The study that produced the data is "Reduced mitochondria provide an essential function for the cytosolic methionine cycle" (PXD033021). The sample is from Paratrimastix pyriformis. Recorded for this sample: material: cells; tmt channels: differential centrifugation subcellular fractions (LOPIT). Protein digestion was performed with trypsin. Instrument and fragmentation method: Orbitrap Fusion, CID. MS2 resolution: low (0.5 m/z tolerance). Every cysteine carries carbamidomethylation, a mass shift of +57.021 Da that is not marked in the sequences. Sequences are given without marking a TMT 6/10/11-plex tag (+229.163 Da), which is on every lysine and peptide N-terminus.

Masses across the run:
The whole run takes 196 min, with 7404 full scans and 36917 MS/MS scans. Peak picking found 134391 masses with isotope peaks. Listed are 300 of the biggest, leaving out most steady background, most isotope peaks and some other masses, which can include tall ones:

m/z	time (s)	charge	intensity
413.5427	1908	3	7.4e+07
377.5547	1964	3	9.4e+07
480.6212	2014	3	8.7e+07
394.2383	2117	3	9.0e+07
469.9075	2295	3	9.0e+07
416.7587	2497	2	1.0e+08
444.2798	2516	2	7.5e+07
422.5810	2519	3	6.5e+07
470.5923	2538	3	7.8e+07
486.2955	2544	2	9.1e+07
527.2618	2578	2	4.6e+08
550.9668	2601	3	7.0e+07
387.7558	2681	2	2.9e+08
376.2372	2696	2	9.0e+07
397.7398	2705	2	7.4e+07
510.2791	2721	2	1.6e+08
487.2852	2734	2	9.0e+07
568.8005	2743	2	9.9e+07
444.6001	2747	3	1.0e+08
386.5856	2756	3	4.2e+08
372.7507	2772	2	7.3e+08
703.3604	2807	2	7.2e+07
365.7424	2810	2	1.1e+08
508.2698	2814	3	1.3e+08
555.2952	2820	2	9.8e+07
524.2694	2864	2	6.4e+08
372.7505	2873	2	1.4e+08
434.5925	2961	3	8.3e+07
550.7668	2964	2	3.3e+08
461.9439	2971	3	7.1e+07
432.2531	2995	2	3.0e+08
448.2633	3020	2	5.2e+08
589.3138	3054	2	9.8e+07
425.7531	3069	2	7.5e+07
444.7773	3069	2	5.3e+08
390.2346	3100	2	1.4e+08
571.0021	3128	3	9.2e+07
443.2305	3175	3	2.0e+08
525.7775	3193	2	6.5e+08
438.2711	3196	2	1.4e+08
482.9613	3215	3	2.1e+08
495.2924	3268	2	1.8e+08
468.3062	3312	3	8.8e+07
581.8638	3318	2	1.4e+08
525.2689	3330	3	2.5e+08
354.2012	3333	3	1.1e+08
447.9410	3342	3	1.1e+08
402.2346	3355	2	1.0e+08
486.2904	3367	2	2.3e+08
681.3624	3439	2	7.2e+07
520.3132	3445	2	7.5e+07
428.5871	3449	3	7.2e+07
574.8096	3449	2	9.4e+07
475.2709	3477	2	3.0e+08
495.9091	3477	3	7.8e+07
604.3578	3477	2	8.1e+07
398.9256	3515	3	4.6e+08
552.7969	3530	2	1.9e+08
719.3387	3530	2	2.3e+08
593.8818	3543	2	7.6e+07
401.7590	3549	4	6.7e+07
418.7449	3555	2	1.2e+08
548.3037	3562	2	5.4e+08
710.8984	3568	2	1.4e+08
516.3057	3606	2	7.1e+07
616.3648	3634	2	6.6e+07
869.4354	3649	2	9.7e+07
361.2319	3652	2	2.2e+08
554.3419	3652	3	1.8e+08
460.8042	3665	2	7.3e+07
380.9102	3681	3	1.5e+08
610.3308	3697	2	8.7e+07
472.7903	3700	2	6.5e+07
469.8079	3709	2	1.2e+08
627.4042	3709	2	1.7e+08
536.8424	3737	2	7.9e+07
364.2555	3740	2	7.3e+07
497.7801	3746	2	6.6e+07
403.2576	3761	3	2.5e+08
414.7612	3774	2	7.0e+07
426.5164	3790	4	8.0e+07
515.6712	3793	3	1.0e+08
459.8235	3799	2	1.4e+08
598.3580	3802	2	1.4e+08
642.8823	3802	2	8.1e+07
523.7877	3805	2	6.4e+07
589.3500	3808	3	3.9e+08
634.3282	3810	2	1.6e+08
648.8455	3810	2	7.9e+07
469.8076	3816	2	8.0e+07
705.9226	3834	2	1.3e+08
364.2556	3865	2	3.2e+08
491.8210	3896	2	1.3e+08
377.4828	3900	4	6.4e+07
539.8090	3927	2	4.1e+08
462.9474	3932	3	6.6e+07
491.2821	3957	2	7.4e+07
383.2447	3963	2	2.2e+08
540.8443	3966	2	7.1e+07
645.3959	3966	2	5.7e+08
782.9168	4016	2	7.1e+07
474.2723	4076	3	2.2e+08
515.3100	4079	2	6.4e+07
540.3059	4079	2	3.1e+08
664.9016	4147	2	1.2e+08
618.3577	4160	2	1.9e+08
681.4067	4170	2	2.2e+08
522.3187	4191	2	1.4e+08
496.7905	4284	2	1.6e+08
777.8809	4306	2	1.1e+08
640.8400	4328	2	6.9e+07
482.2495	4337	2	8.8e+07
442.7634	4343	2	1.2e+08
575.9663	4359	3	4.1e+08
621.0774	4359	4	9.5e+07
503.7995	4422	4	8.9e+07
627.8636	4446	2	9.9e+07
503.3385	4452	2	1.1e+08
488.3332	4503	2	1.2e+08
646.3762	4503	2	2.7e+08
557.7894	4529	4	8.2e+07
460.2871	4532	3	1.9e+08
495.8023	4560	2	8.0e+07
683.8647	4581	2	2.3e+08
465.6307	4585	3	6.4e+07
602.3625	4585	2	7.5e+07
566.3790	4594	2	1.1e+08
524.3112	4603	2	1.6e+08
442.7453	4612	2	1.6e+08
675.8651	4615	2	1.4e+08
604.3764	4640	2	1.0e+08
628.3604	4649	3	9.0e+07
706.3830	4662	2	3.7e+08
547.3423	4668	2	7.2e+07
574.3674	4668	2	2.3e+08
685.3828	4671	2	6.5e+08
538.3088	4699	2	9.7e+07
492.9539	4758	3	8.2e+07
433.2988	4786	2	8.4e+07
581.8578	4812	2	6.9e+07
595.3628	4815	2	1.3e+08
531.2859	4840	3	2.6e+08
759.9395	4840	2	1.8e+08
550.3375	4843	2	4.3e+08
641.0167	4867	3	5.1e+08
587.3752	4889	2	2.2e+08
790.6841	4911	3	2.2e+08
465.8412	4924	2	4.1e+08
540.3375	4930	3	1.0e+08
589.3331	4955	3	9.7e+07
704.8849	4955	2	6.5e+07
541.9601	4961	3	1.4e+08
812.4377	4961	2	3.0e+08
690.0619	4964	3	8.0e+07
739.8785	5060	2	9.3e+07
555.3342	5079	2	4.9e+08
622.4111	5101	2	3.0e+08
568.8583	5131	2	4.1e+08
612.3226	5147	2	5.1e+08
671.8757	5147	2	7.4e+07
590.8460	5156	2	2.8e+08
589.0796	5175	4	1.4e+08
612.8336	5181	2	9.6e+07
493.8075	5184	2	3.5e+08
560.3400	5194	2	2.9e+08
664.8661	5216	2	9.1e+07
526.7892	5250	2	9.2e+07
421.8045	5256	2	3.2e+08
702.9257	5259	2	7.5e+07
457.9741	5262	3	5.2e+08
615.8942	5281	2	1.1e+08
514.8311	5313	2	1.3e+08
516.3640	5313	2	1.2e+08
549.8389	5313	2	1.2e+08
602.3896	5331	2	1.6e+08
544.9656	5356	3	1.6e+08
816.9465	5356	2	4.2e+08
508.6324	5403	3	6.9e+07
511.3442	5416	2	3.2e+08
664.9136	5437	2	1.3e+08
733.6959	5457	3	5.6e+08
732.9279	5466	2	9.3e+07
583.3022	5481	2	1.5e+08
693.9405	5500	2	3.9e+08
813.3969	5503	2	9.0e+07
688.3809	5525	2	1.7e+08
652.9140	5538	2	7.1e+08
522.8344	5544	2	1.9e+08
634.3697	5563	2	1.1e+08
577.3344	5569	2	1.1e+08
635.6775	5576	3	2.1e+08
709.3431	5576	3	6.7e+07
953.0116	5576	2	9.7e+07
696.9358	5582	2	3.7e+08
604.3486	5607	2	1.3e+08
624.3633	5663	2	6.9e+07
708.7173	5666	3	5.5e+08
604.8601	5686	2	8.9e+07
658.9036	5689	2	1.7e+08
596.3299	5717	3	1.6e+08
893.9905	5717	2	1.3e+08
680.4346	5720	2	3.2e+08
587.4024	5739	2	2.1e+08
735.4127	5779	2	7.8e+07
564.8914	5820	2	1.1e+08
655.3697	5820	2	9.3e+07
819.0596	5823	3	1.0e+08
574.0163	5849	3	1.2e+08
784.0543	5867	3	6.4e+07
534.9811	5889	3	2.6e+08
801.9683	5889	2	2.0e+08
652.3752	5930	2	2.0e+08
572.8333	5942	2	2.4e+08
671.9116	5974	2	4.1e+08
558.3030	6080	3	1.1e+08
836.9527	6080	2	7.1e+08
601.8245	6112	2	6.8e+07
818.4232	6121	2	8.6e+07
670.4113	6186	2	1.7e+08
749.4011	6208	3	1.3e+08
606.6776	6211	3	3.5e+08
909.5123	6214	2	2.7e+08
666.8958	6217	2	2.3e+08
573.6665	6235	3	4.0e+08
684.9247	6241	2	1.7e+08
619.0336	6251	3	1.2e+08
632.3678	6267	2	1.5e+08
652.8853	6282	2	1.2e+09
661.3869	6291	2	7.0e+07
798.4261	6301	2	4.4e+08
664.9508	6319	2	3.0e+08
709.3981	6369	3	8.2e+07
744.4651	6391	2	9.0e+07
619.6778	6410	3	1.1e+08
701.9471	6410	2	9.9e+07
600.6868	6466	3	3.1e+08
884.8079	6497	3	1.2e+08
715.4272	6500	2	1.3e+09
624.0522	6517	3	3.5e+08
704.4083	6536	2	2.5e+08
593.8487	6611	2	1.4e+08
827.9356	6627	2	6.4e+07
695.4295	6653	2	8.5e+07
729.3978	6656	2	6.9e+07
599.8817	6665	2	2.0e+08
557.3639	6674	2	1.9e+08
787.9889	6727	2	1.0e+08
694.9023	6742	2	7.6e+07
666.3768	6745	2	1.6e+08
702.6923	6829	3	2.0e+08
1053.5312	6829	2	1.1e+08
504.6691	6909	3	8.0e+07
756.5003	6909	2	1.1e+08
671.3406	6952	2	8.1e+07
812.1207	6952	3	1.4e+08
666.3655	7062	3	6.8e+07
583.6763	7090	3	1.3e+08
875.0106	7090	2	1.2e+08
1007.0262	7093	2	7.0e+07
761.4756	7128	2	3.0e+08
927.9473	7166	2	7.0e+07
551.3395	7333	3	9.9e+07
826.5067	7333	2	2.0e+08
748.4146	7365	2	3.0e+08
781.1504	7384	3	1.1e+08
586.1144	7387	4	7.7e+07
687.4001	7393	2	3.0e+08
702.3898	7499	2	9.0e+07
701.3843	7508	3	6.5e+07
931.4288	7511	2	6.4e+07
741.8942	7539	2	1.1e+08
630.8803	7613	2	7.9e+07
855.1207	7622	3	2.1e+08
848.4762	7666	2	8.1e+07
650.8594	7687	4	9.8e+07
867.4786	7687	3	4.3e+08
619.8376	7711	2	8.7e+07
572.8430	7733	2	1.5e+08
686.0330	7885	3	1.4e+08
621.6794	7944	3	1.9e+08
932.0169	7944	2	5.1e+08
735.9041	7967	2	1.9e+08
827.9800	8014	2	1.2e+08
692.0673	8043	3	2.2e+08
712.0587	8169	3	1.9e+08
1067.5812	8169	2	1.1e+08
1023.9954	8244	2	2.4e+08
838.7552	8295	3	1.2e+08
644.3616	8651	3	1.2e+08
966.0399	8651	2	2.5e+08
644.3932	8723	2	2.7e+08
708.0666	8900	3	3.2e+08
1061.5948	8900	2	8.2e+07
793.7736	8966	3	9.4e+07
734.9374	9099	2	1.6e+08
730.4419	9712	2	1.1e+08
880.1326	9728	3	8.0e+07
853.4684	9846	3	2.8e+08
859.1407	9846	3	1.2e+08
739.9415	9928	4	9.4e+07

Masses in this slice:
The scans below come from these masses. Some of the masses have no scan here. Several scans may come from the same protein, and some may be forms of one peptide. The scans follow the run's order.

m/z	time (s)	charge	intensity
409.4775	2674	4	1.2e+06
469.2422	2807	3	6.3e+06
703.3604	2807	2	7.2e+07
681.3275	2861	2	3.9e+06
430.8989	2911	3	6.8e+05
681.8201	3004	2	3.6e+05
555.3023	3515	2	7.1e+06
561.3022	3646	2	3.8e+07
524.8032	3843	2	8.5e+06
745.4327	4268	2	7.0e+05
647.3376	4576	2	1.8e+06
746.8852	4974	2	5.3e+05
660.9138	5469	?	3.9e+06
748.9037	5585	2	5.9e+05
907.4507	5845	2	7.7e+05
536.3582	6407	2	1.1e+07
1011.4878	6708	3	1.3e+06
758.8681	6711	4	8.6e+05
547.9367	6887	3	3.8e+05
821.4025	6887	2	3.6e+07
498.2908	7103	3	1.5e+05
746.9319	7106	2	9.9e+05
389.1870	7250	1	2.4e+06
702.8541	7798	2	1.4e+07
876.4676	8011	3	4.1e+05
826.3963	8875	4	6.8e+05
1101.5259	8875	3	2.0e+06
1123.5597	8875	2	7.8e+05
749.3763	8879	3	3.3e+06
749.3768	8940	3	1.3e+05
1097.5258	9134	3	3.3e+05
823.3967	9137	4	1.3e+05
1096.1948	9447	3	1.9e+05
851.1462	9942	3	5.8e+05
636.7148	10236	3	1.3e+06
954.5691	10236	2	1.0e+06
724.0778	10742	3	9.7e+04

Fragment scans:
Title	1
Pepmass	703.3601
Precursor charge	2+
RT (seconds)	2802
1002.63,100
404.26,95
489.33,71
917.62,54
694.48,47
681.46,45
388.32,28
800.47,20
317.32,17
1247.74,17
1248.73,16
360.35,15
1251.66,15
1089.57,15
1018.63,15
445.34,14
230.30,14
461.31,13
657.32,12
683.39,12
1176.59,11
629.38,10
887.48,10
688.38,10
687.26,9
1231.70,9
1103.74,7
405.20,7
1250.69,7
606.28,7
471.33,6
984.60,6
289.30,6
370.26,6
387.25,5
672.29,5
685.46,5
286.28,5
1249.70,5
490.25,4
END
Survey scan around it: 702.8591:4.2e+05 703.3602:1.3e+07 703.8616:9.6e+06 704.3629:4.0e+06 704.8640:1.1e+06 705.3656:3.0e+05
Rank 1: SATPDVSDTQR (99%)
From: Hect e3 ubiquitin (PAPYR_5914, A0ABQ8UIW6)
Annotated peaks: [(404.26, "y(3)"), (606.28, "y(5)"), (917.62, "y(8)"), (1018.63, "y(9)"), (1089.57, "y(10)"), (317.32, "b(1)"), (388.32, "b(2)"), (489.33, "b(3)"), (800.47, "b(6)"), (887.48, "b(7)"), (1002.63, "b(8)"), (1103.74, "b(9)"), (1231.70, "b(10)"), (286.28, "y(2)-NH3"), (387.25, "y(3)-NH3"), (688.38, "y(6)-NH3"), (370.26, "b(2)-H2O"), (471.33, "b(3)-H2O"), (683.39, "b(5)-H2O"), (984.60, "b(8)-H2O"), (289.30, "a(1)"), (360.35, "a(2)"), (461.31, "a(3)"), (694.48, "prec-H2O^2"), (405.20, "y(3) iso1"), (490.25, "b(3) iso1")]

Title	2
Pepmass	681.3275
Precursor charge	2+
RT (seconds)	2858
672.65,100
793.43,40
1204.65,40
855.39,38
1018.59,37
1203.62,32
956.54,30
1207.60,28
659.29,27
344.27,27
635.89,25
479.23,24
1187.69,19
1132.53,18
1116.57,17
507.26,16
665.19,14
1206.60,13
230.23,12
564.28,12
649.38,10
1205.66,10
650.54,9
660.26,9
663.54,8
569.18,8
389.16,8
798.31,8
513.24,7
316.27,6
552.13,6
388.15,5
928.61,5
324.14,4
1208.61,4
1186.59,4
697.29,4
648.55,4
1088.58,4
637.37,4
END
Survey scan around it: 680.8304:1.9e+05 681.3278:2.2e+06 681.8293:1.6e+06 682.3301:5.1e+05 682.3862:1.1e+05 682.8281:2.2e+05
Rank 1: NYGTQYCAR (99%)
From: Hect e3 ubiquitin (PAPYR_5914, A0ABQ8UIW6)
Annotated peaks: [(569.18, "y(4)"), (697.29, "y(5)"), (798.31, "y(6)"), (855.39, "y(7)"), (1018.59, "y(8)"), (344.27, "b(1)"), (507.26, "b(2)"), (564.28, "b(3)"), (793.43, "b(5)"), (956.54, "b(6)"), (1116.57, "b(7)"), (1187.69, "b(8)"), (388.15, "y(3)-H2O"), (389.16, "y(3)-NH3"), (552.13, "y(4)-NH3"), (316.27, "a(1)"), (479.23, "a(2)"), (637.37, "a(4)"), (928.61, "a(6)"), (1088.58, "a(7)"), (672.65, "prec-H2O^2")]

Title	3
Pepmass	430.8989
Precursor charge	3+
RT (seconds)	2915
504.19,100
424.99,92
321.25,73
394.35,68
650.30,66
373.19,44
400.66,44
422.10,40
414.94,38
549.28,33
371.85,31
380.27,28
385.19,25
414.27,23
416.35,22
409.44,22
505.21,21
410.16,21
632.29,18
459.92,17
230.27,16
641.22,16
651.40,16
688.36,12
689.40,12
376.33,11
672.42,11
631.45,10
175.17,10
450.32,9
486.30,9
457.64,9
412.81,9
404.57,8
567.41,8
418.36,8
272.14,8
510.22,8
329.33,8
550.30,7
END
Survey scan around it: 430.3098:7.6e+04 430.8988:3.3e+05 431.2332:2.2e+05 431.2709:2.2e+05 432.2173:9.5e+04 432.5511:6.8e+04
Rank 1: YGVTHMTPR (99%)
From: Hect e3 ubiquitin (PAPYR_5914, A0ABQ8UIW6)
Annotated peaks: [(175.17, "y(1)"), (272.14, "y(2)"), (373.19, "y(3)"), (504.19, "y(4)"), (641.22, "y(5)"), (321.25, "y(5)^2"), (371.85, "y(6)^2"), (549.28, "b(3)"), (650.30, "b(4)"), (394.35, "b(5)^2"), (459.92, "b(6)^2"), (510.22, "b(7)^2"), (632.29, "b(4)-H2O"), (385.19, "b(5)-H2O^2"), (422.10, "a(2)"), (424.99, "prec-H2O^3"), (505.21, "y(4) iso1"), (550.30, "b(3) iso1"), (651.40, "b(4) iso1")]

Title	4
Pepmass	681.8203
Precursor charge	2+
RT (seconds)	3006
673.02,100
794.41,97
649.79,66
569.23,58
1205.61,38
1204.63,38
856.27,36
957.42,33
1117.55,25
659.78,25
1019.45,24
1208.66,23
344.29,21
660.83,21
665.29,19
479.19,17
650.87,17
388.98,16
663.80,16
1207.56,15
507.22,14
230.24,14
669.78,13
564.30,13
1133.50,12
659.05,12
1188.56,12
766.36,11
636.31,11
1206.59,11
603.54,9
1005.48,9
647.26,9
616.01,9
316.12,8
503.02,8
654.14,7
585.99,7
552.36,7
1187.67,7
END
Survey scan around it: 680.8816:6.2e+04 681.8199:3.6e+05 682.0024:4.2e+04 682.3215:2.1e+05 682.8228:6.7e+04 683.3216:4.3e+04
Compared with scan 2, this peptide measures about 0.99 Da heavier. Shared peaks include scan 2's b(1), b(2), b(3) and y(4).
Rank 1: NYGTQ[Deamidated]YCAR (99%)
From: Hect e3 ubiquitin (PAPYR_5914, A0ABQ8UIW6)
Annotated peaks: [(569.23, "y(4)"), (856.27, "y(7)"), (1019.45, "y(8)"), (344.29, "b(1)"), (507.22, "b(2)"), (564.30, "b(3)"), (665.29, "b(4)"), (794.41, "b(5)"), (957.42, "b(6)"), (1117.55, "b(7)"), (1188.56, "b(8)"), (552.36, "y(4)-NH3"), (647.26, "b(4)-H2O"), (316.12, "a(1)"), (479.19, "a(2)"), (766.36, "a(5)"), (673.02, "prec-H2O^2")]

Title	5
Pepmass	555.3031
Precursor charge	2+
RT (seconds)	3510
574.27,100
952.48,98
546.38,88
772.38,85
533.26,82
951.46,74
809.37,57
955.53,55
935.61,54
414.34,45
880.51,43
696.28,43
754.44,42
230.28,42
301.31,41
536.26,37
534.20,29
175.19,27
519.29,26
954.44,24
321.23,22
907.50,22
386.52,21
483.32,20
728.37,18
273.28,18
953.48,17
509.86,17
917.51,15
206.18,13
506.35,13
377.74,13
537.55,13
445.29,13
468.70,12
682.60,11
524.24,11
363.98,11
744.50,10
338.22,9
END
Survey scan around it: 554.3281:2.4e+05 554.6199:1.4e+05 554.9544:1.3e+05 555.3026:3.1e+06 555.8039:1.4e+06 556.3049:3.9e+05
Rank 1: ALCPTYR (99%)
From: a variant or close relative of Hect e3 ubiquitin (PAPYR_5914, A0ABQ8UIW6)
Annotated peaks: [(175.19, "y(1)"), (338.22, "y(2)"), (536.26, "y(4)"), (696.28, "y(5)"), (809.37, "y(6)"), (301.31, "b(1)"), (414.34, "b(2)"), (574.27, "b(3)"), (772.38, "b(5)"), (935.61, "b(6)"), (321.23, "y(2)-NH3"), (519.29, "y(4)-NH3"), (754.44, "b(5)-H2O"), (917.51, "b(6)-H2O"), (273.28, "a(1)"), (907.50, "a(6)")]

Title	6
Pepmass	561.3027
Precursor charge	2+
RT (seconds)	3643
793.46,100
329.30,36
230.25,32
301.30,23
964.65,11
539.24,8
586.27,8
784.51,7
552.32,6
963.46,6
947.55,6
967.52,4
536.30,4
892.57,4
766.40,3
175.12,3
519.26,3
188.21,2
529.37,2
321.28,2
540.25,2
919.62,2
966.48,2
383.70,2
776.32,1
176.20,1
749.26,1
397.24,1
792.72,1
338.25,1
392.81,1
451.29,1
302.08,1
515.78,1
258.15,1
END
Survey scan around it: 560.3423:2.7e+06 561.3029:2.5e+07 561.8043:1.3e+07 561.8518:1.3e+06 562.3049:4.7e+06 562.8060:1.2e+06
Rank 1: VPCPTYR (95%)
From: Hect e3 ubiquitin (PAPYR_5914, A0ABQ8UIW6)
Annotated peaks: [(175.12, "y(1)"), (338.25, "y(2)"), (536.30, "y(4)"), (793.46, "y(6)"), (329.30, "b(1)"), (586.27, "b(3)"), (784.51, "b(5)"), (947.55, "b(6)"), (321.28, "y(2)-NH3"), (519.26, "y(4)-NH3"), (766.40, "b(5)-H2O"), (301.30, "a(1)"), (552.32, "prec-H2O^2")]

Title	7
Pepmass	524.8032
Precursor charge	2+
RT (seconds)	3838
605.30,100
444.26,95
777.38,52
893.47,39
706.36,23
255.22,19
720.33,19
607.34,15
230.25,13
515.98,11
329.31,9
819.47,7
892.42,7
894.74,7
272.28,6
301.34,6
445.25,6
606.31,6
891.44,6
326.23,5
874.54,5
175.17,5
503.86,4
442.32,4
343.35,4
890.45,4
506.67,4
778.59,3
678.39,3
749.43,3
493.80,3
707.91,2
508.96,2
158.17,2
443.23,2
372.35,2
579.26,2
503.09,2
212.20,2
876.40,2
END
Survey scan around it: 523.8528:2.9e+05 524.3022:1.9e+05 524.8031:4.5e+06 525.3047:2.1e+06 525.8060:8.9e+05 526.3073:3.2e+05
Rank 1: VDYVAPR (99%)
From: 26S proteasome non-ATPase regulatory subunit 13 A (PAPYR_327, A0ABQ8UW10)
Annotated peaks: [(175.17, "y(1)"), (272.28, "y(2)"), (343.35, "y(3)"), (442.32, "y(4)"), (605.30, "y(5)"), (720.33, "y(6)"), (329.31, "b(1)"), (444.26, "b(2)"), (607.34, "b(3)"), (706.36, "b(4)"), (777.38, "b(5)"), (874.54, "b(6)"), (158.17, "y(1)-NH3"), (255.22, "y(2)-NH3"), (326.23, "y(3)-NH3"), (301.34, "a(1)"), (579.26, "a(3)"), (678.39, "a(4)"), (749.43, "a(5)"), (515.98, "prec-H2O^2"), (445.25, "b(2) iso1"), (606.31, "y(5) iso1")]

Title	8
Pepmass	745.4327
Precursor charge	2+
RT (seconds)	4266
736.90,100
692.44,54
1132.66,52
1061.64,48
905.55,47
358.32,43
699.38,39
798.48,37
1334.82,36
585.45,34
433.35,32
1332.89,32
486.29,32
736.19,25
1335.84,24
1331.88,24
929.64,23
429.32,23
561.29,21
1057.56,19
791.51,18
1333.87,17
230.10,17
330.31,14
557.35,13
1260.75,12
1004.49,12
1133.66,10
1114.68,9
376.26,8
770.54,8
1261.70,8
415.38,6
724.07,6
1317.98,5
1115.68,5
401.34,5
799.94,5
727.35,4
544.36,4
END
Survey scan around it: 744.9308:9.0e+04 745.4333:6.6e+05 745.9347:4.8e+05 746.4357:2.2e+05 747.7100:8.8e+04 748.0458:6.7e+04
Rank 1: QAGVNVMQGK (99%)
From: Oxysterol-binding protein 9 (PAPYR_4376, A0ABQ8USB9)
Annotated peaks: [(376.26, "y(1)"), (433.35, "y(2)"), (561.29, "y(3)"), (692.44, "y(4)"), (791.51, "y(5)"), (905.55, "y(6)"), (1004.49, "y(7)"), (1061.64, "y(8)"), (1132.66, "y(9)"), (429.32, "b(2)"), (486.29, "b(3)"), (585.45, "b(4)"), (699.38, "b(5)"), (798.48, "b(6)"), (929.64, "b(7)"), (1057.56, "b(8)"), (1114.68, "b(9)"), (415.38, "y(2)-H2O"), (544.36, "y(3)-NH3"), (330.31, "a(1)"), (401.34, "a(2)"), (557.35, "a(4)"), (770.54, "a(6)"), (358.32, "b(1) or y(1)-H2O"), (736.90, "prec-H2O^2"), (1133.66, "y(9) iso1")]

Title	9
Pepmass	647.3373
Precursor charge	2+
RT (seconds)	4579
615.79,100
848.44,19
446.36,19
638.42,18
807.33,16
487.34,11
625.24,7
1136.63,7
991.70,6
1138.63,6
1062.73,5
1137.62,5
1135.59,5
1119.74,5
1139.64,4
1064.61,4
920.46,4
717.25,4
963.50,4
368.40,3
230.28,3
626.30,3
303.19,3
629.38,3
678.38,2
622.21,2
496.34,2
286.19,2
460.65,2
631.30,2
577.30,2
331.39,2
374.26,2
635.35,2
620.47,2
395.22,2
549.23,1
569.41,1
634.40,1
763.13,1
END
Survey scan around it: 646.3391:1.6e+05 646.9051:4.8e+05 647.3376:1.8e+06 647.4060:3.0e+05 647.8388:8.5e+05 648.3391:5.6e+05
Rank 1: TDMTELAAGR (99%)
From: Oxysterol-binding protein 9 (PAPYR_4376, A0ABQ8USB9)
Annotated peaks: [(374.26, "y(4)"), (487.34, "y(5)"), (717.25, "y(7)"), (848.44, "y(8)"), (446.36, "b(2)"), (807.33, "b(5)"), (920.46, "b(6)"), (991.70, "b(7)"), (1062.73, "b(8)"), (1119.74, "b(9)"), (638.42, "prec-H2O^2")]

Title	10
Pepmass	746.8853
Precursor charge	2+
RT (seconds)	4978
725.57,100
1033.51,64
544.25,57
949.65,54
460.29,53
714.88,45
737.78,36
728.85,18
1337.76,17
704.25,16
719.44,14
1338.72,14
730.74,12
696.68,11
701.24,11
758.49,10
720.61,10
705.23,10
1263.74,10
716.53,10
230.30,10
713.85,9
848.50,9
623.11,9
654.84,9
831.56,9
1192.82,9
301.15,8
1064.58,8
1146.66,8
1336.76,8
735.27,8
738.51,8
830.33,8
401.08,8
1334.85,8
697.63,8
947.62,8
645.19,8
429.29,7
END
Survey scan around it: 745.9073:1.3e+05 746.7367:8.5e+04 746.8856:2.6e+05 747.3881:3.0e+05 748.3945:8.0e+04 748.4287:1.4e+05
Rank 1: AQDTLCDLTAR (99%)
From: RING-type domain-containing protein (PAPYR_10767, A0ABQ8UB05)
Annotated peaks: [(460.29, "y(4)"), (735.27, "y(6)"), (848.50, "y(7)"), (949.65, "y(8)"), (1064.58, "y(9)"), (301.15, "b(1)"), (429.29, "b(2)"), (544.25, "b(3)"), (645.19, "b(4)"), (758.49, "b(5)"), (1033.51, "b(7)"), (1146.66, "b(8)"), (830.33, "y(7)-H2O"), (737.78, "prec-H2O^2")]

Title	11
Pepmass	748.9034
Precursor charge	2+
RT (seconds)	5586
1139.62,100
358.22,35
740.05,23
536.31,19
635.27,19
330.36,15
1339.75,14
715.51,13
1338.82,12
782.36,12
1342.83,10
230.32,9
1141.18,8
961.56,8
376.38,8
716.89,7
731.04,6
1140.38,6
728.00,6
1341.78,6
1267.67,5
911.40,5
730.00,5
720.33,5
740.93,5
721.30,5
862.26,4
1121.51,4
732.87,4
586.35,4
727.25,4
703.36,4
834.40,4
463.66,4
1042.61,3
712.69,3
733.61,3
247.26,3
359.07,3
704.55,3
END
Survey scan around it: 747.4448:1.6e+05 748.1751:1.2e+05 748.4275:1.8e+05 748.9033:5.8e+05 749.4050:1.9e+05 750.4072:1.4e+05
Rank 1: QPMEFVCK (99%)
From: Hect e3 ubiquitin (PAPYR_5914, A0ABQ8UIW6)
Annotated peaks: [(376.38, "y(1)"), (536.31, "y(2)"), (635.27, "y(3)"), (782.36, "y(4)"), (911.40, "y(5)"), (1042.61, "y(6)"), (1139.62, "y(7)"), (358.22, "b(1)"), (586.35, "b(3)"), (715.51, "b(4)"), (862.26, "b(5)"), (961.56, "b(6)"), (330.36, "a(1)"), (834.40, "a(5)"), (740.05, "prec-H2O^2"), (359.07, "b(1) iso1")]

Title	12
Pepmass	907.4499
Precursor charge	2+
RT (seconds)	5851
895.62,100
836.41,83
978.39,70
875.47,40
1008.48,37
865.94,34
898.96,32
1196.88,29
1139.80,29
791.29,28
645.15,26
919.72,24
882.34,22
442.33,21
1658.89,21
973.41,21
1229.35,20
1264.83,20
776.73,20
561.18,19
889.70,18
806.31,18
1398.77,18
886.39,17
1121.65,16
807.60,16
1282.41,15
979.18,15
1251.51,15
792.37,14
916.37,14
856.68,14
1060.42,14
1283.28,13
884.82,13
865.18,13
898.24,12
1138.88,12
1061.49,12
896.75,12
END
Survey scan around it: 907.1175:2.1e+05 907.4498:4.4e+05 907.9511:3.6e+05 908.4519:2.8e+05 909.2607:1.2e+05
Rank 1: SVFNEGDLQQYER (55%)
From: 26S proteasome non-ATPase regulatory subunit 13 A (PAPYR_327, A0ABQ8UW10), if the peptide is right
Annotated peaks: [(836.41, "y(6)"), (1008.48, "y(8)"), (1251.51, "y(10)"), (1398.77, "y(11)"), (806.31, "b(5)"), (978.39, "b(7)"), (898.24, "prec-H2O^2")]

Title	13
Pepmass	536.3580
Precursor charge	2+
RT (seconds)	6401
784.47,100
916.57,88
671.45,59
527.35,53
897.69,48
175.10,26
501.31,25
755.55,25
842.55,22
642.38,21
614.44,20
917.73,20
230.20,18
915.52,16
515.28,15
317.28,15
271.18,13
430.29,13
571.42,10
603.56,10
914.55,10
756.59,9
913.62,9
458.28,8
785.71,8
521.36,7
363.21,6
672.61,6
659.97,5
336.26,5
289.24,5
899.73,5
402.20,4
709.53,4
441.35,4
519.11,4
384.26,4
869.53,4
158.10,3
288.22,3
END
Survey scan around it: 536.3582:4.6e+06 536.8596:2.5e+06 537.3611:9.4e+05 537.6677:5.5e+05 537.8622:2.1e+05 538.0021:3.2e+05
Rank 1: SLALGLIR (99%)
From: 26S proteasome non-ATPase regulatory subunit 13 A (PAPYR_327, A0ABQ8UW10)
Annotated peaks: [(175.10, "y(1)"), (288.22, "y(2)"), (458.28, "y(4)"), (571.42, "y(5)"), (642.38, "y(6)"), (755.55, "y(7)"), (317.28, "b(1)"), (430.29, "b(2)"), (501.31, "b(3)"), (614.44, "b(4)"), (671.45, "b(5)"), (784.47, "b(6)"), (897.69, "b(7)"), (158.10, "y(1)-NH3"), (271.18, "y(2)-NH3"), (384.26, "y(3)-NH3"), (441.35, "y(4)-NH3"), (289.24, "a(1)"), (402.20, "a(2)"), (869.53, "a(7)"), (527.35, "prec-H2O^2"), (672.61, "b(5) iso1"), (756.59, "y(7) iso1")]

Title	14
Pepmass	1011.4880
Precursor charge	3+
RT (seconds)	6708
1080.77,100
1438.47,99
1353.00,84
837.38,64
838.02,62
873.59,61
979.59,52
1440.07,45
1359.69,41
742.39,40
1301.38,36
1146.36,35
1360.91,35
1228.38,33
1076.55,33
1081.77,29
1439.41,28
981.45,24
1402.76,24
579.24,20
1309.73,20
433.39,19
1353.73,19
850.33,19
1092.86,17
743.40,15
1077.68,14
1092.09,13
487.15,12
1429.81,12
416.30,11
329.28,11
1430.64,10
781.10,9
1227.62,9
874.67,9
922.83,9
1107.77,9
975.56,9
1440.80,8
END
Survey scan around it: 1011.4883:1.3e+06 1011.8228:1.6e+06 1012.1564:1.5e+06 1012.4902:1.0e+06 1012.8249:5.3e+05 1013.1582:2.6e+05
Rank 1: VSYYMPCNDLWAARPECQEGK (99%)
From: Hect e3 ubiquitin (PAPYR_5914, A0ABQ8UIW6)
Annotated peaks: [(433.39, "y(2)"), (850.33, "y(5)"), (979.59, "y(6)"), (1076.55, "y(7)"), (781.10, "y(11)^2"), (837.38, "y(12)^2"), (1080.77, "y(16)^2"), (1146.36, "y(17)^2"), (1353.00, "y(20)^2"), (329.28, "b(1)"), (416.30, "b(2)"), (579.24, "b(3)"), (742.39, "b(4)"), (873.59, "b(5)"), (1359.69, "b(9)"), (1092.09, "b(16)^2"), (743.40, "b(4) iso1"), (874.67, "b(5) iso1"), (1077.68, "y(7) iso1")]

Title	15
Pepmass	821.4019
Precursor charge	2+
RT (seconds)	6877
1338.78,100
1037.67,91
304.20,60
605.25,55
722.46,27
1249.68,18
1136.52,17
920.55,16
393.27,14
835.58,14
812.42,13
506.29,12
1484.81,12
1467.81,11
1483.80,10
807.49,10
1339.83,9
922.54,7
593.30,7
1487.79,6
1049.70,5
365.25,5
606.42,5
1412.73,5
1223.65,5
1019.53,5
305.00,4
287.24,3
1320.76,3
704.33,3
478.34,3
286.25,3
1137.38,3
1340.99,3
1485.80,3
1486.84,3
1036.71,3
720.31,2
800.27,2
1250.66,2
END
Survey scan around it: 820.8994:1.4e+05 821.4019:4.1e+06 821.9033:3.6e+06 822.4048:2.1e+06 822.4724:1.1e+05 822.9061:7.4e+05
Rank 1: YLSEISDWDER (99%)
From: Hect e3 ubiquitin (PAPYR_5914, A0ABQ8UIW6)
Annotated peaks: [(304.20, "y(2)"), (605.25, "y(4)"), (720.31, "y(5)"), (807.49, "y(6)"), (920.55, "y(7)"), (1049.70, "y(8)"), (1136.52, "y(9)"), (1249.68, "y(10)"), (393.27, "b(1)"), (506.29, "b(2)"), (593.30, "b(3)"), (722.46, "b(4)"), (835.58, "b(5)"), (922.54, "b(6)"), (1037.67, "b(7)"), (1223.65, "b(8)"), (1338.78, "b(9)"), (1467.81, "b(10)"), (286.25, "y(2)-H2O"), (287.24, "y(2)-NH3"), (704.33, "b(4)-H2O"), (1019.53, "b(7)-H2O"), (1320.76, "b(9)-H2O"), (365.25, "a(1)"), (478.34, "a(2)"), (812.42, "prec-H2O^2"), (606.42, "y(4) iso1"), (1137.38, "y(9) iso1"), (1250.66, "y(10) iso1"), (1339.83, "b(9) iso1")]

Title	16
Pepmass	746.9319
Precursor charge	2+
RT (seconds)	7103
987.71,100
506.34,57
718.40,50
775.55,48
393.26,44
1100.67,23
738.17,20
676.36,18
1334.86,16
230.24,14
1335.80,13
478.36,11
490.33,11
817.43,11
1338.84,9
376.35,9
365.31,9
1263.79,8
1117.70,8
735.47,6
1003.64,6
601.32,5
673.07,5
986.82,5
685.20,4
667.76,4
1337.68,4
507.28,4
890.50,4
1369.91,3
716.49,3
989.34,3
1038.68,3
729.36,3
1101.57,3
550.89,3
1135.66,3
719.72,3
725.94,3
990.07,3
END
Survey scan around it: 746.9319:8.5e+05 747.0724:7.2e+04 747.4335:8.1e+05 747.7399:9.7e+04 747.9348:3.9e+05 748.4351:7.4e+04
Rank 1: YLPDVWNK (99%)
From: Hect e3 ubiquitin (PAPYR_5914, A0ABQ8UIW6)
Annotated peaks: [(376.35, "y(1)"), (490.33, "y(2)"), (676.36, "y(3)"), (775.55, "y(4)"), (890.50, "y(5)"), (987.71, "y(6)"), (1100.67, "y(7)"), (550.89, "y(7)^2"), (393.26, "b(1)"), (506.34, "b(2)"), (718.40, "b(4)"), (817.43, "b(5)"), (1003.64, "b(6)"), (1117.70, "b(7)"), (365.31, "a(1)"), (478.36, "a(2)"), (738.17, "prec-H2O^2"), (507.28, "b(2) iso1"), (1101.57, "y(7) iso1")]

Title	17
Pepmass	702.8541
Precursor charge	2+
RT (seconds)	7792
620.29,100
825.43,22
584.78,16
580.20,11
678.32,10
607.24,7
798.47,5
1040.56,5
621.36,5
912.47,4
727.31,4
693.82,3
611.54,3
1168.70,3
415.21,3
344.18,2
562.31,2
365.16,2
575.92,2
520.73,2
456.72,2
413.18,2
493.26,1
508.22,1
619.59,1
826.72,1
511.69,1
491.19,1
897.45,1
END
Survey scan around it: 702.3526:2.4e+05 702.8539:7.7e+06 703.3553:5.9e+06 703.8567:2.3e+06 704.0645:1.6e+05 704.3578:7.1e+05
Rank 1: DYVAFSQQAF (99%)
From: Hect e3 ubiquitin (PAPYR_5914, A0ABQ8UIW6)
Annotated peaks: [(365.16, "y(3)"), (493.26, "y(4)"), (580.20, "y(5)"), (727.31, "y(6)"), (798.47, "y(7)"), (508.22, "b(2)"), (607.24, "b(3)"), (678.32, "b(4)"), (825.43, "b(5)"), (912.47, "b(6)"), (1040.56, "b(7)"), (1168.70, "b(8)"), (562.31, "y(5)-H2O"), (693.82, "prec-H2O^2")]

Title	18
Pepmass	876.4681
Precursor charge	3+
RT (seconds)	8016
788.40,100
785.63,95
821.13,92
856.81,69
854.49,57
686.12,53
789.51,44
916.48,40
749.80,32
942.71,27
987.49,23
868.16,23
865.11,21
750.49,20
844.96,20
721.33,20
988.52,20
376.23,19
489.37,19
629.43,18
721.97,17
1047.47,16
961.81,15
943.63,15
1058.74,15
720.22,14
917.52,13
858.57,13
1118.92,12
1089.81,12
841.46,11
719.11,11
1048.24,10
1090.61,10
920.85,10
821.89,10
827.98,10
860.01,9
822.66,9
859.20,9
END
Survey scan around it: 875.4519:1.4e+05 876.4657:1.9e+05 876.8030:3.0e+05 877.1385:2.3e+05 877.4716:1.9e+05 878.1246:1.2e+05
Rank 1: LEPSDEFPLIAGAAAQPATATTAR (90%)
From: Uncharacterized protein (PAPYR_2081, A0ABQ8UQR4)
Annotated peaks: [(788.40, "y(8)"), (916.48, "y(9)"), (987.49, "y(10)"), (629.43, "y(14)^2"), (686.12, "y(15)^2"), (1047.47, "b(7)"), (749.80, "b(12)^2"), (785.63, "b(13)^2"), (821.13, "b(14)^2"), (856.81, "b(15)^2"), (789.51, "y(8) iso1"), (917.52, "y(9) iso1")]

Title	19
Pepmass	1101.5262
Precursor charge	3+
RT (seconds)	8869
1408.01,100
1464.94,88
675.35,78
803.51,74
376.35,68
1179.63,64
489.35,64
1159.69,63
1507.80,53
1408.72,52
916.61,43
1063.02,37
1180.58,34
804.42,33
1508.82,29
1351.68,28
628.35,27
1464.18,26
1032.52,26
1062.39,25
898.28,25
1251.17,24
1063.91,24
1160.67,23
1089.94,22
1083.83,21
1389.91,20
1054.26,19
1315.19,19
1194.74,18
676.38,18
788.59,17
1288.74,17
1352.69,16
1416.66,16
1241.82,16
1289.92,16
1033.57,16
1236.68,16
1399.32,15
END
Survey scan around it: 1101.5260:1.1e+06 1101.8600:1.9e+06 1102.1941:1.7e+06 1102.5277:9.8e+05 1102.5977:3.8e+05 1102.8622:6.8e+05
Rank 1: DIGICDEFGDGVM[Oxidation]DGSTEGGEIQWLK (99%)
From: Hect e3 ubiquitin (PAPYR_5914, A0ABQ8UIW6)
Annotated peaks: [(376.35, "y(1)"), (489.35, "y(2)"), (675.35, "y(3)"), (803.51, "y(4)"), (916.61, "y(5)"), (1159.69, "y(8)"), (1288.74, "y(9)"), (1389.91, "y(10)"), (898.28, "y(14)^2"), (1062.39, "y(18)^2"), (628.35, "b(4)"), (788.59, "b(5)"), (1032.52, "b(7)"), (1179.63, "b(8)"), (1236.68, "b(9)"), (1351.68, "b(10)"), (1408.72, "b(11)"), (1507.80, "b(12)"), (1408.01, "b(24)^2"), (1464.18, "b(25)^2"), (1241.82, "b(22)-H2O^2"), (676.38, "y(3) iso1"), (804.42, "y(4) iso1"), (1033.57, "b(7) iso1"), (1160.67, "y(8) iso1"), (1180.58, "b(8) iso1"), (1289.92, "y(9) iso1"), (1352.69, "b(10) iso1"), (1508.82, "b(12) iso1")]

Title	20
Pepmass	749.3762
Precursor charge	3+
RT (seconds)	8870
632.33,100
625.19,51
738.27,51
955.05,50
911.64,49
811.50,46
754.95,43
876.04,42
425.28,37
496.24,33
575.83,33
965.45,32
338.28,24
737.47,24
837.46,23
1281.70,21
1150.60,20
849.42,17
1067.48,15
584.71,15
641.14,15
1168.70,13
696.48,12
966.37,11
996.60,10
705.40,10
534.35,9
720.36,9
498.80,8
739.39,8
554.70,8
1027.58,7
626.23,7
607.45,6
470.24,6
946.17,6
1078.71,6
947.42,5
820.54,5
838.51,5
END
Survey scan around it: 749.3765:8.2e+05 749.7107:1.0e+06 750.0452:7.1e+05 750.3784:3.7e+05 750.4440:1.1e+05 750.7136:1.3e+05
Rank 1: GTCWDFATIQVLEASYR (99%)
From: Hect e3 ubiquitin (PAPYR_5914, A0ABQ8UIW6)
Annotated peaks: [(338.28, "y(2)"), (425.28, "y(3)"), (496.24, "y(4)"), (625.19, "y(5)"), (738.27, "y(6)"), (837.46, "y(7)"), (965.45, "y(8)"), (1078.71, "y(9)"), (849.42, "b(5)"), (996.60, "b(6)"), (498.80, "b(6)^2"), (1067.48, "b(7)"), (534.35, "b(7)^2"), (1168.70, "b(8)"), (584.71, "b(8)^2"), (1281.70, "b(9)"), (641.14, "b(9)^2"), (705.40, "b(10)^2"), (754.95, "b(11)^2"), (811.50, "b(12)^2"), (876.04, "b(13)^2"), (911.64, "b(14)^2"), (955.05, "b(15)^2"), (607.45, "y(5)-H2O"), (720.36, "y(6)-H2O"), (820.54, "y(7)-NH3"), (1150.60, "b(8)-H2O"), (575.83, "b(8)-H2O^2"), (632.33, "b(9)-H2O^2"), (696.48, "b(10)-H2O^2"), (946.17, "b(15)-H2O^2"), (1027.58, "b(16)-H2O^2"), (626.23, "y(5) iso1"), (739.39, "y(6) iso1"), (838.51, "y(7) iso1"), (966.37, "y(8) iso1")]

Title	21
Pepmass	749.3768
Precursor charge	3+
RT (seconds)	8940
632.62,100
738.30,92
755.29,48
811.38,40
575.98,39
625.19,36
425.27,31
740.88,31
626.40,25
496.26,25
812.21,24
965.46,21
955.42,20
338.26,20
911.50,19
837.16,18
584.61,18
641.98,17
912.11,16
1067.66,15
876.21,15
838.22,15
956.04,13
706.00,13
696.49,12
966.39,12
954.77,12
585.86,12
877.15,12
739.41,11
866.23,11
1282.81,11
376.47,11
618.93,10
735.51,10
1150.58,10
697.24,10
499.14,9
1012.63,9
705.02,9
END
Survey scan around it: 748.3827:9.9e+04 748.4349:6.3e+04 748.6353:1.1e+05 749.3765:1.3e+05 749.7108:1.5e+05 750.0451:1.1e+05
Same precursor as scan 20. Shared peaks include scan 20's b(14)^2, b(15)^2, y(2), y(3), y(4), y(5), y(6) and y(8).
Rank 1: GTCWDFATIQVLEASYR (99%)
From: Hect e3 ubiquitin (PAPYR_5914, A0ABQ8UIW6)
Annotated peaks: [(338.26, "y(2)"), (425.27, "y(3)"), (496.26, "y(4)"), (625.19, "y(5)"), (738.30, "y(6)"), (965.46, "y(8)"), (1067.66, "b(7)"), (584.61, "b(8)^2"), (755.29, "b(11)^2"), (811.38, "b(12)^2"), (876.21, "b(13)^2"), (911.50, "b(14)^2"), (955.42, "b(15)^2"), (1150.58, "b(8)-H2O"), (575.98, "b(8)-H2O^2"), (632.62, "b(9)-H2O^2"), (696.49, "b(10)-H2O^2"), (739.41, "y(6) iso1"), (966.39, "y(8) iso1")]

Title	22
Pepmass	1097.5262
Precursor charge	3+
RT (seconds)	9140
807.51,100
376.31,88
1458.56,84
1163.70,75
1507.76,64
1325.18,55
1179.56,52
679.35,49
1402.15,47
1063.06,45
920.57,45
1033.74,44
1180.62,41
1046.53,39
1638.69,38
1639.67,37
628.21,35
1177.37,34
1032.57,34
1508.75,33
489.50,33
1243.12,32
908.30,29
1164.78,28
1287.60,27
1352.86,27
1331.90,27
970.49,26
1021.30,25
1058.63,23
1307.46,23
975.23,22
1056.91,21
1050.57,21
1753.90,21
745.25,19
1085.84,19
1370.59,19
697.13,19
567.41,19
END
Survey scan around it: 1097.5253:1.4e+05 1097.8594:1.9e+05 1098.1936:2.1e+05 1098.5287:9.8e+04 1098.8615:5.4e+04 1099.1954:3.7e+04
Against scan 19, this peptide measures about 12.00 Da lighter. Recurring here: that scan's b(7), b(8), b(12), y(1) and y(2). Moved by the same mass, divided by the ion's charge: that scan's b(25)^2 to 1458.56.
Rank 1: DIGICDEFGDGVMDGSTEGGEIQW[Trp->Kynurenin]LK (90%)
From: Hect e3 ubiquitin (PAPYR_5914, A0ABQ8UIW6)
Annotated peaks: [(376.31, "y(1)"), (489.50, "y(2)"), (679.35, "y(3)"), (807.51, "y(4)"), (920.57, "y(5)"), (1163.70, "y(8)"), (970.49, "y(16)^2"), (1056.91, "y(18)^2"), (1331.90, "y(22)^2"), (1032.57, "b(7)"), (1179.56, "b(8)"), (1507.76, "b(12)"), (1638.69, "b(13)"), (1753.90, "b(14)"), (1458.56, "b(25)^2"), (1164.78, "y(8) iso1"), (1180.62, "b(8) iso1"), (1508.75, "b(12) iso1"), (1639.67, "b(13) iso1")]

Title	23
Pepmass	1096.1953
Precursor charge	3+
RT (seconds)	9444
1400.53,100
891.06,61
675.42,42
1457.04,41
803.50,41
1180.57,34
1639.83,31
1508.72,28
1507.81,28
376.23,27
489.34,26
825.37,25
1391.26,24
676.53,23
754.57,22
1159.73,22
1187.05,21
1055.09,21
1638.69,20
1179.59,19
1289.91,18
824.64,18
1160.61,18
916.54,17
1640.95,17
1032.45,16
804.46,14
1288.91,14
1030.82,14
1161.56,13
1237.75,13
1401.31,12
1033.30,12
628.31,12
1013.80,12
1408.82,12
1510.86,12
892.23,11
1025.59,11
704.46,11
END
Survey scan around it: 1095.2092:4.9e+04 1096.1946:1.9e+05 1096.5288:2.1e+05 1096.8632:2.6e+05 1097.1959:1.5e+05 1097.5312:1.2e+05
Relative to scan 22, this peptide measures about 3.99 Da lighter. Shared peaks include that scan's b(7), b(8), b(12), b(13), y(1) and y(2). Moved by the same mass: that scan's y(3) to 675.42, y(4) to 803.50, y(5) to 916.54, y(8) to 1159.73.
Rank 1: DIGICDEFGDGVMDGSTEGGEIQWLK (99%)
From: Hect e3 ubiquitin (PAPYR_5914, A0ABQ8UIW6)
Annotated peaks: [(376.23, "y(1)"), (489.34, "y(2)"), (675.42, "y(3)"), (803.50, "y(4)"), (916.54, "y(5)"), (1159.73, "y(8)"), (825.37, "y(13)^2"), (628.31, "b(4)"), (1032.45, "b(7)"), (1179.59, "b(8)"), (1507.81, "b(12)"), (754.57, "b(12)^2"), (1638.69, "b(13)"), (676.53, "y(3) iso1"), (804.46, "y(4) iso1"), (1033.30, "b(7) iso1"), (1160.61, "y(8) iso1"), (1508.72, "b(12) iso1")]

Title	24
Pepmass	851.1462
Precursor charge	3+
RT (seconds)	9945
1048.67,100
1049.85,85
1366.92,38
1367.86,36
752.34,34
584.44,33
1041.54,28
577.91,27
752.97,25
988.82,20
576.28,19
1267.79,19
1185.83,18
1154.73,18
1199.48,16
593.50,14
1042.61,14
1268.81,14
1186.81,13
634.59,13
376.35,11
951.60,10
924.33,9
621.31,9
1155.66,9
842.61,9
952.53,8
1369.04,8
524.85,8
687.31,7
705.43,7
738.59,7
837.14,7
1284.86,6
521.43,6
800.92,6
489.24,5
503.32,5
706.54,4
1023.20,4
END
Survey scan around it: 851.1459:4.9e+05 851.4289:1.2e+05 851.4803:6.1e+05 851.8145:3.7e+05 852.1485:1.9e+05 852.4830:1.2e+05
Rank 1: DLYSFGELLVHPVFESLK (99%)
From: 26S proteasome non-ATPase regulatory subunit 13 A (PAPYR_327, A0ABQ8UW10)
Annotated peaks: [(376.35, "y(1)"), (489.24, "y(2)"), (576.28, "y(3)"), (705.43, "y(4)"), (951.60, "y(6)"), (1048.67, "y(7)"), (524.85, "y(7)^2"), (1185.83, "y(8)"), (1284.86, "y(9)"), (621.31, "b(3)"), (1041.54, "b(7)"), (521.43, "b(7)^2"), (1154.73, "b(8)"), (577.91, "b(8)^2"), (1267.79, "b(9)"), (634.59, "b(9)^2"), (1366.92, "b(10)"), (752.34, "b(11)^2"), (800.92, "b(12)^2"), (924.33, "b(14)^2"), (988.82, "b(15)^2"), (687.31, "y(4)-H2O"), (1023.20, "b(16)-H2O^2"), (593.50, "a(3) or y(8)^2"), (1042.61, "b(7) iso1"), (1155.66, "b(8) iso1"), (1186.81, "y(8) iso1"), (1268.81, "b(9) iso1"), (1367.86, "b(10) iso1")]

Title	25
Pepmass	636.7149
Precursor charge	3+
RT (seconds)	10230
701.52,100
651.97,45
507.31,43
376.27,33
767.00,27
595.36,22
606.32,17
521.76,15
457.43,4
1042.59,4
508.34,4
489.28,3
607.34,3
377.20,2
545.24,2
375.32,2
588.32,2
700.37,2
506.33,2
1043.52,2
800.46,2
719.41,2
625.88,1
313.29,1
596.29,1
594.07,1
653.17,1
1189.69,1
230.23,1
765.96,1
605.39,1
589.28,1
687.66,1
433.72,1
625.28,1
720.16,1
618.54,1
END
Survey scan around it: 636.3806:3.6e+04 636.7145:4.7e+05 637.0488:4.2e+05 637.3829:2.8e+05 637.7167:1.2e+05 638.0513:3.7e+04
Rank 1: LSLQEIEFLVMK (99%)
From: 26S proteasome non-ATPase regulatory subunit 13 A (PAPYR_327, A0ABQ8UW10)
Annotated peaks: [(376.27, "y(1)"), (507.31, "y(2)"), (606.32, "y(3)"), (800.46, "b(5)"), (457.43, "b(6)^2"), (1042.59, "b(7)"), (521.76, "b(7)^2"), (1189.69, "b(8)"), (595.36, "b(8)^2"), (651.97, "b(9)^2"), (701.52, "b(10)^2"), (767.00, "b(11)^2"), (588.32, "y(3)-H2O"), (377.20, "y(1) iso1"), (508.34, "y(2) iso1"), (607.34, "y(3) iso1"), (1043.52, "b(7) iso1")]

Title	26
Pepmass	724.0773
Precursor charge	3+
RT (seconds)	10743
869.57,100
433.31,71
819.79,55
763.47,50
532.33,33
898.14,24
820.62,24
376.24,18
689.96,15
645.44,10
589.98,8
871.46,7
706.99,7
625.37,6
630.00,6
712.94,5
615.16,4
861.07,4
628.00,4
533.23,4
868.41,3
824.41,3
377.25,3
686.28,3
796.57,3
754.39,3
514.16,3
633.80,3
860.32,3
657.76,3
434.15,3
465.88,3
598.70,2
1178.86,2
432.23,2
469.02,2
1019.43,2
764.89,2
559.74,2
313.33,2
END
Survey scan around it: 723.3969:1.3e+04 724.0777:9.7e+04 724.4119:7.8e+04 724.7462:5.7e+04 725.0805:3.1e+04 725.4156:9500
Rank 1: SSFDSAIQIAEFIVGK (90%)
From: PPM-type phosphatase domain-containing protein (PAPYR_3625, A0ABQ8URT0)
Annotated peaks: [(376.24, "y(1)"), (433.31, "y(2)"), (532.33, "y(3)"), (645.44, "y(4)"), (824.41, "b(6)"), (589.98, "b(9)^2"), (625.37, "b(10)^2"), (689.96, "b(11)^2"), (763.47, "b(12)^2"), (819.79, "b(13)^2"), (869.57, "b(14)^2"), (898.14, "b(15)^2"), (754.39, "b(12)-H2O^2"), (377.25, "y(1) iso1"), (434.15, "y(2) iso1")]

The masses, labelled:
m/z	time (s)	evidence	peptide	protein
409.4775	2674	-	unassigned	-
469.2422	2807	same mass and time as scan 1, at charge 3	SATPDVSDTQR	Hect e3 ubiquitin (A0ABQ8UIW6)
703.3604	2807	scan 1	SATPDVSDTQR	Hect e3 ubiquitin (A0ABQ8UIW6)
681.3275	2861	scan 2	NYGTQYCAR	Hect e3 ubiquitin (A0ABQ8UIW6)
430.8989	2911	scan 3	YGVTHMTPR	Hect e3 ubiquitin (A0ABQ8UIW6)
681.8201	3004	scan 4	NYGTQ[Deamidated]YCAR	Hect e3 ubiquitin (A0ABQ8UIW6)
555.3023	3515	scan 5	ALCPTYR	a variant or close relative of Hect e3 ubiquitin (A0ABQ8UIW6)
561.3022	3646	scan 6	VPCPTYR	Hect e3 ubiquitin (A0ABQ8UIW6)
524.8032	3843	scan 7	VDYVAPR	26S proteasome non-ATPase regulatory subunit 13 A (A0ABQ8UW10)
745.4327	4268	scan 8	QAGVNVMQGK	Oxysterol-binding protein 9 (A0ABQ8USB9)
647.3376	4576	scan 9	TDMTELAAGR	Oxysterol-binding protein 9 (A0ABQ8USB9)
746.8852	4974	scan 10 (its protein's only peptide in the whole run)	AQDTLCDLTAR	RING-type domain-containing protein (A0ABQ8UB05) (rests on one peptide)
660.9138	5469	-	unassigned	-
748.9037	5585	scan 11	QPMEFVCK	Hect e3 ubiquitin (A0ABQ8UIW6)
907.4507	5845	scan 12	SVFNEGDLQQYER (uncertain)	26S proteasome non-ATPase regulatory subunit 13 A (A0ABQ8UW10), if the peptide is right
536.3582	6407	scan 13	SLALGLIR	26S proteasome non-ATPase regulatory subunit 13 A (A0ABQ8UW10)
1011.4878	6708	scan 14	VSYYMPCNDLWAARPECQEGK	Hect e3 ubiquitin (A0ABQ8UIW6)
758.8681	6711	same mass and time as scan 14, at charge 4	VSYYMPCNDLWAARPECQEGK	Hect e3 ubiquitin (A0ABQ8UIW6)
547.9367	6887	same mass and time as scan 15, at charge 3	YLSEISDWDER	Hect e3 ubiquitin (A0ABQ8UIW6)
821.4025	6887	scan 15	YLSEISDWDER	Hect e3 ubiquitin (A0ABQ8UIW6)
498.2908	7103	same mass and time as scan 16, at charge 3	YLPDVWNK	Hect e3 ubiquitin (A0ABQ8UIW6)
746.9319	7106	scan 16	YLPDVWNK	Hect e3 ubiquitin (A0ABQ8UIW6)
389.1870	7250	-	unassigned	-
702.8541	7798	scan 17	DYVAFSQQAF	Hect e3 ubiquitin (A0ABQ8UIW6)
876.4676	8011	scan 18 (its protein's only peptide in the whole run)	LEPSDEFPLIAGAAAQPATATTAR	Uncharacterized protein (A0ABQ8UQR4) (rests on one peptide)
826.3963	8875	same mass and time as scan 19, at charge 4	DIGICDEFGDGVM[Oxidation]DGSTEGGEIQWLK	Hect e3 ubiquitin (A0ABQ8UIW6)
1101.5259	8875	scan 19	DIGICDEFGDGVM[Oxidation]DGSTEGGEIQWLK	Hect e3 ubiquitin (A0ABQ8UIW6)
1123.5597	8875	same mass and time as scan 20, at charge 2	GTCWDFATIQVLEASYR	Hect e3 ubiquitin (A0ABQ8UIW6)
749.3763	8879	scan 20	GTCWDFATIQVLEASYR	Hect e3 ubiquitin (A0ABQ8UIW6)
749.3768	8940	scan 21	GTCWDFATIQVLEASYR	Hect e3 ubiquitin (A0ABQ8UIW6)
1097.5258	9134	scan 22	DIGICDEFGDGVMDGSTEGGEIQW[Trp->Kynurenin]LK	Hect e3 ubiquitin (A0ABQ8UIW6)
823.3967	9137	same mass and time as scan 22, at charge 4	DIGICDEFGDGVMDGSTEGGEIQW[Trp->Kynurenin]LK	Hect e3 ubiquitin (A0ABQ8UIW6)
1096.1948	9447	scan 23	DIGICDEFGDGVMDGSTEGGEIQWLK	Hect e3 ubiquitin (A0ABQ8UIW6)
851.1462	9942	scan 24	DLYSFGELLVHPVFESLK	26S proteasome non-ATPase regulatory subunit 13 A (A0ABQ8UW10)
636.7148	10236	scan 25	LSLQEIEFLVMK	26S proteasome non-ATPase regulatory subunit 13 A (A0ABQ8UW10)
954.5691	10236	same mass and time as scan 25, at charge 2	LSLQEIEFLVMK	26S proteasome non-ATPase regulatory subunit 13 A (A0ABQ8UW10)
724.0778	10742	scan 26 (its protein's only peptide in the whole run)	SSFDSAIQIAEFIVGK	PPM-type phosphatase domain-containing protein (A0ABQ8URT0) (rests on one peptide)

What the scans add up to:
- Scans 1, 2, 3, 4, 5, 6, 11, 14, 15, 16, 17, 19, 20, 21, 22 and 23: 12 peptides of Hect e3 ubiquitin (PAPYR_5914, A0ABQ8UIW6) or of its close relatives.
- Scans 7, 13, 24 and 25: 4 peptides of 26S proteasome non-ATPase regulatory subunit 13 A (PAPYR_327, A0ABQ8UW10). These scans cover residues 203-220, 300-319 and 331-337 of its 835 residues. Scan 12 may belong here too.
- Scans 8 and 9: 2 peptides of Oxysterol-binding protein 9 (PAPYR_4376, A0ABQ8USB9). These scans cover residues 124-133 and 409-418 of its 504 residues.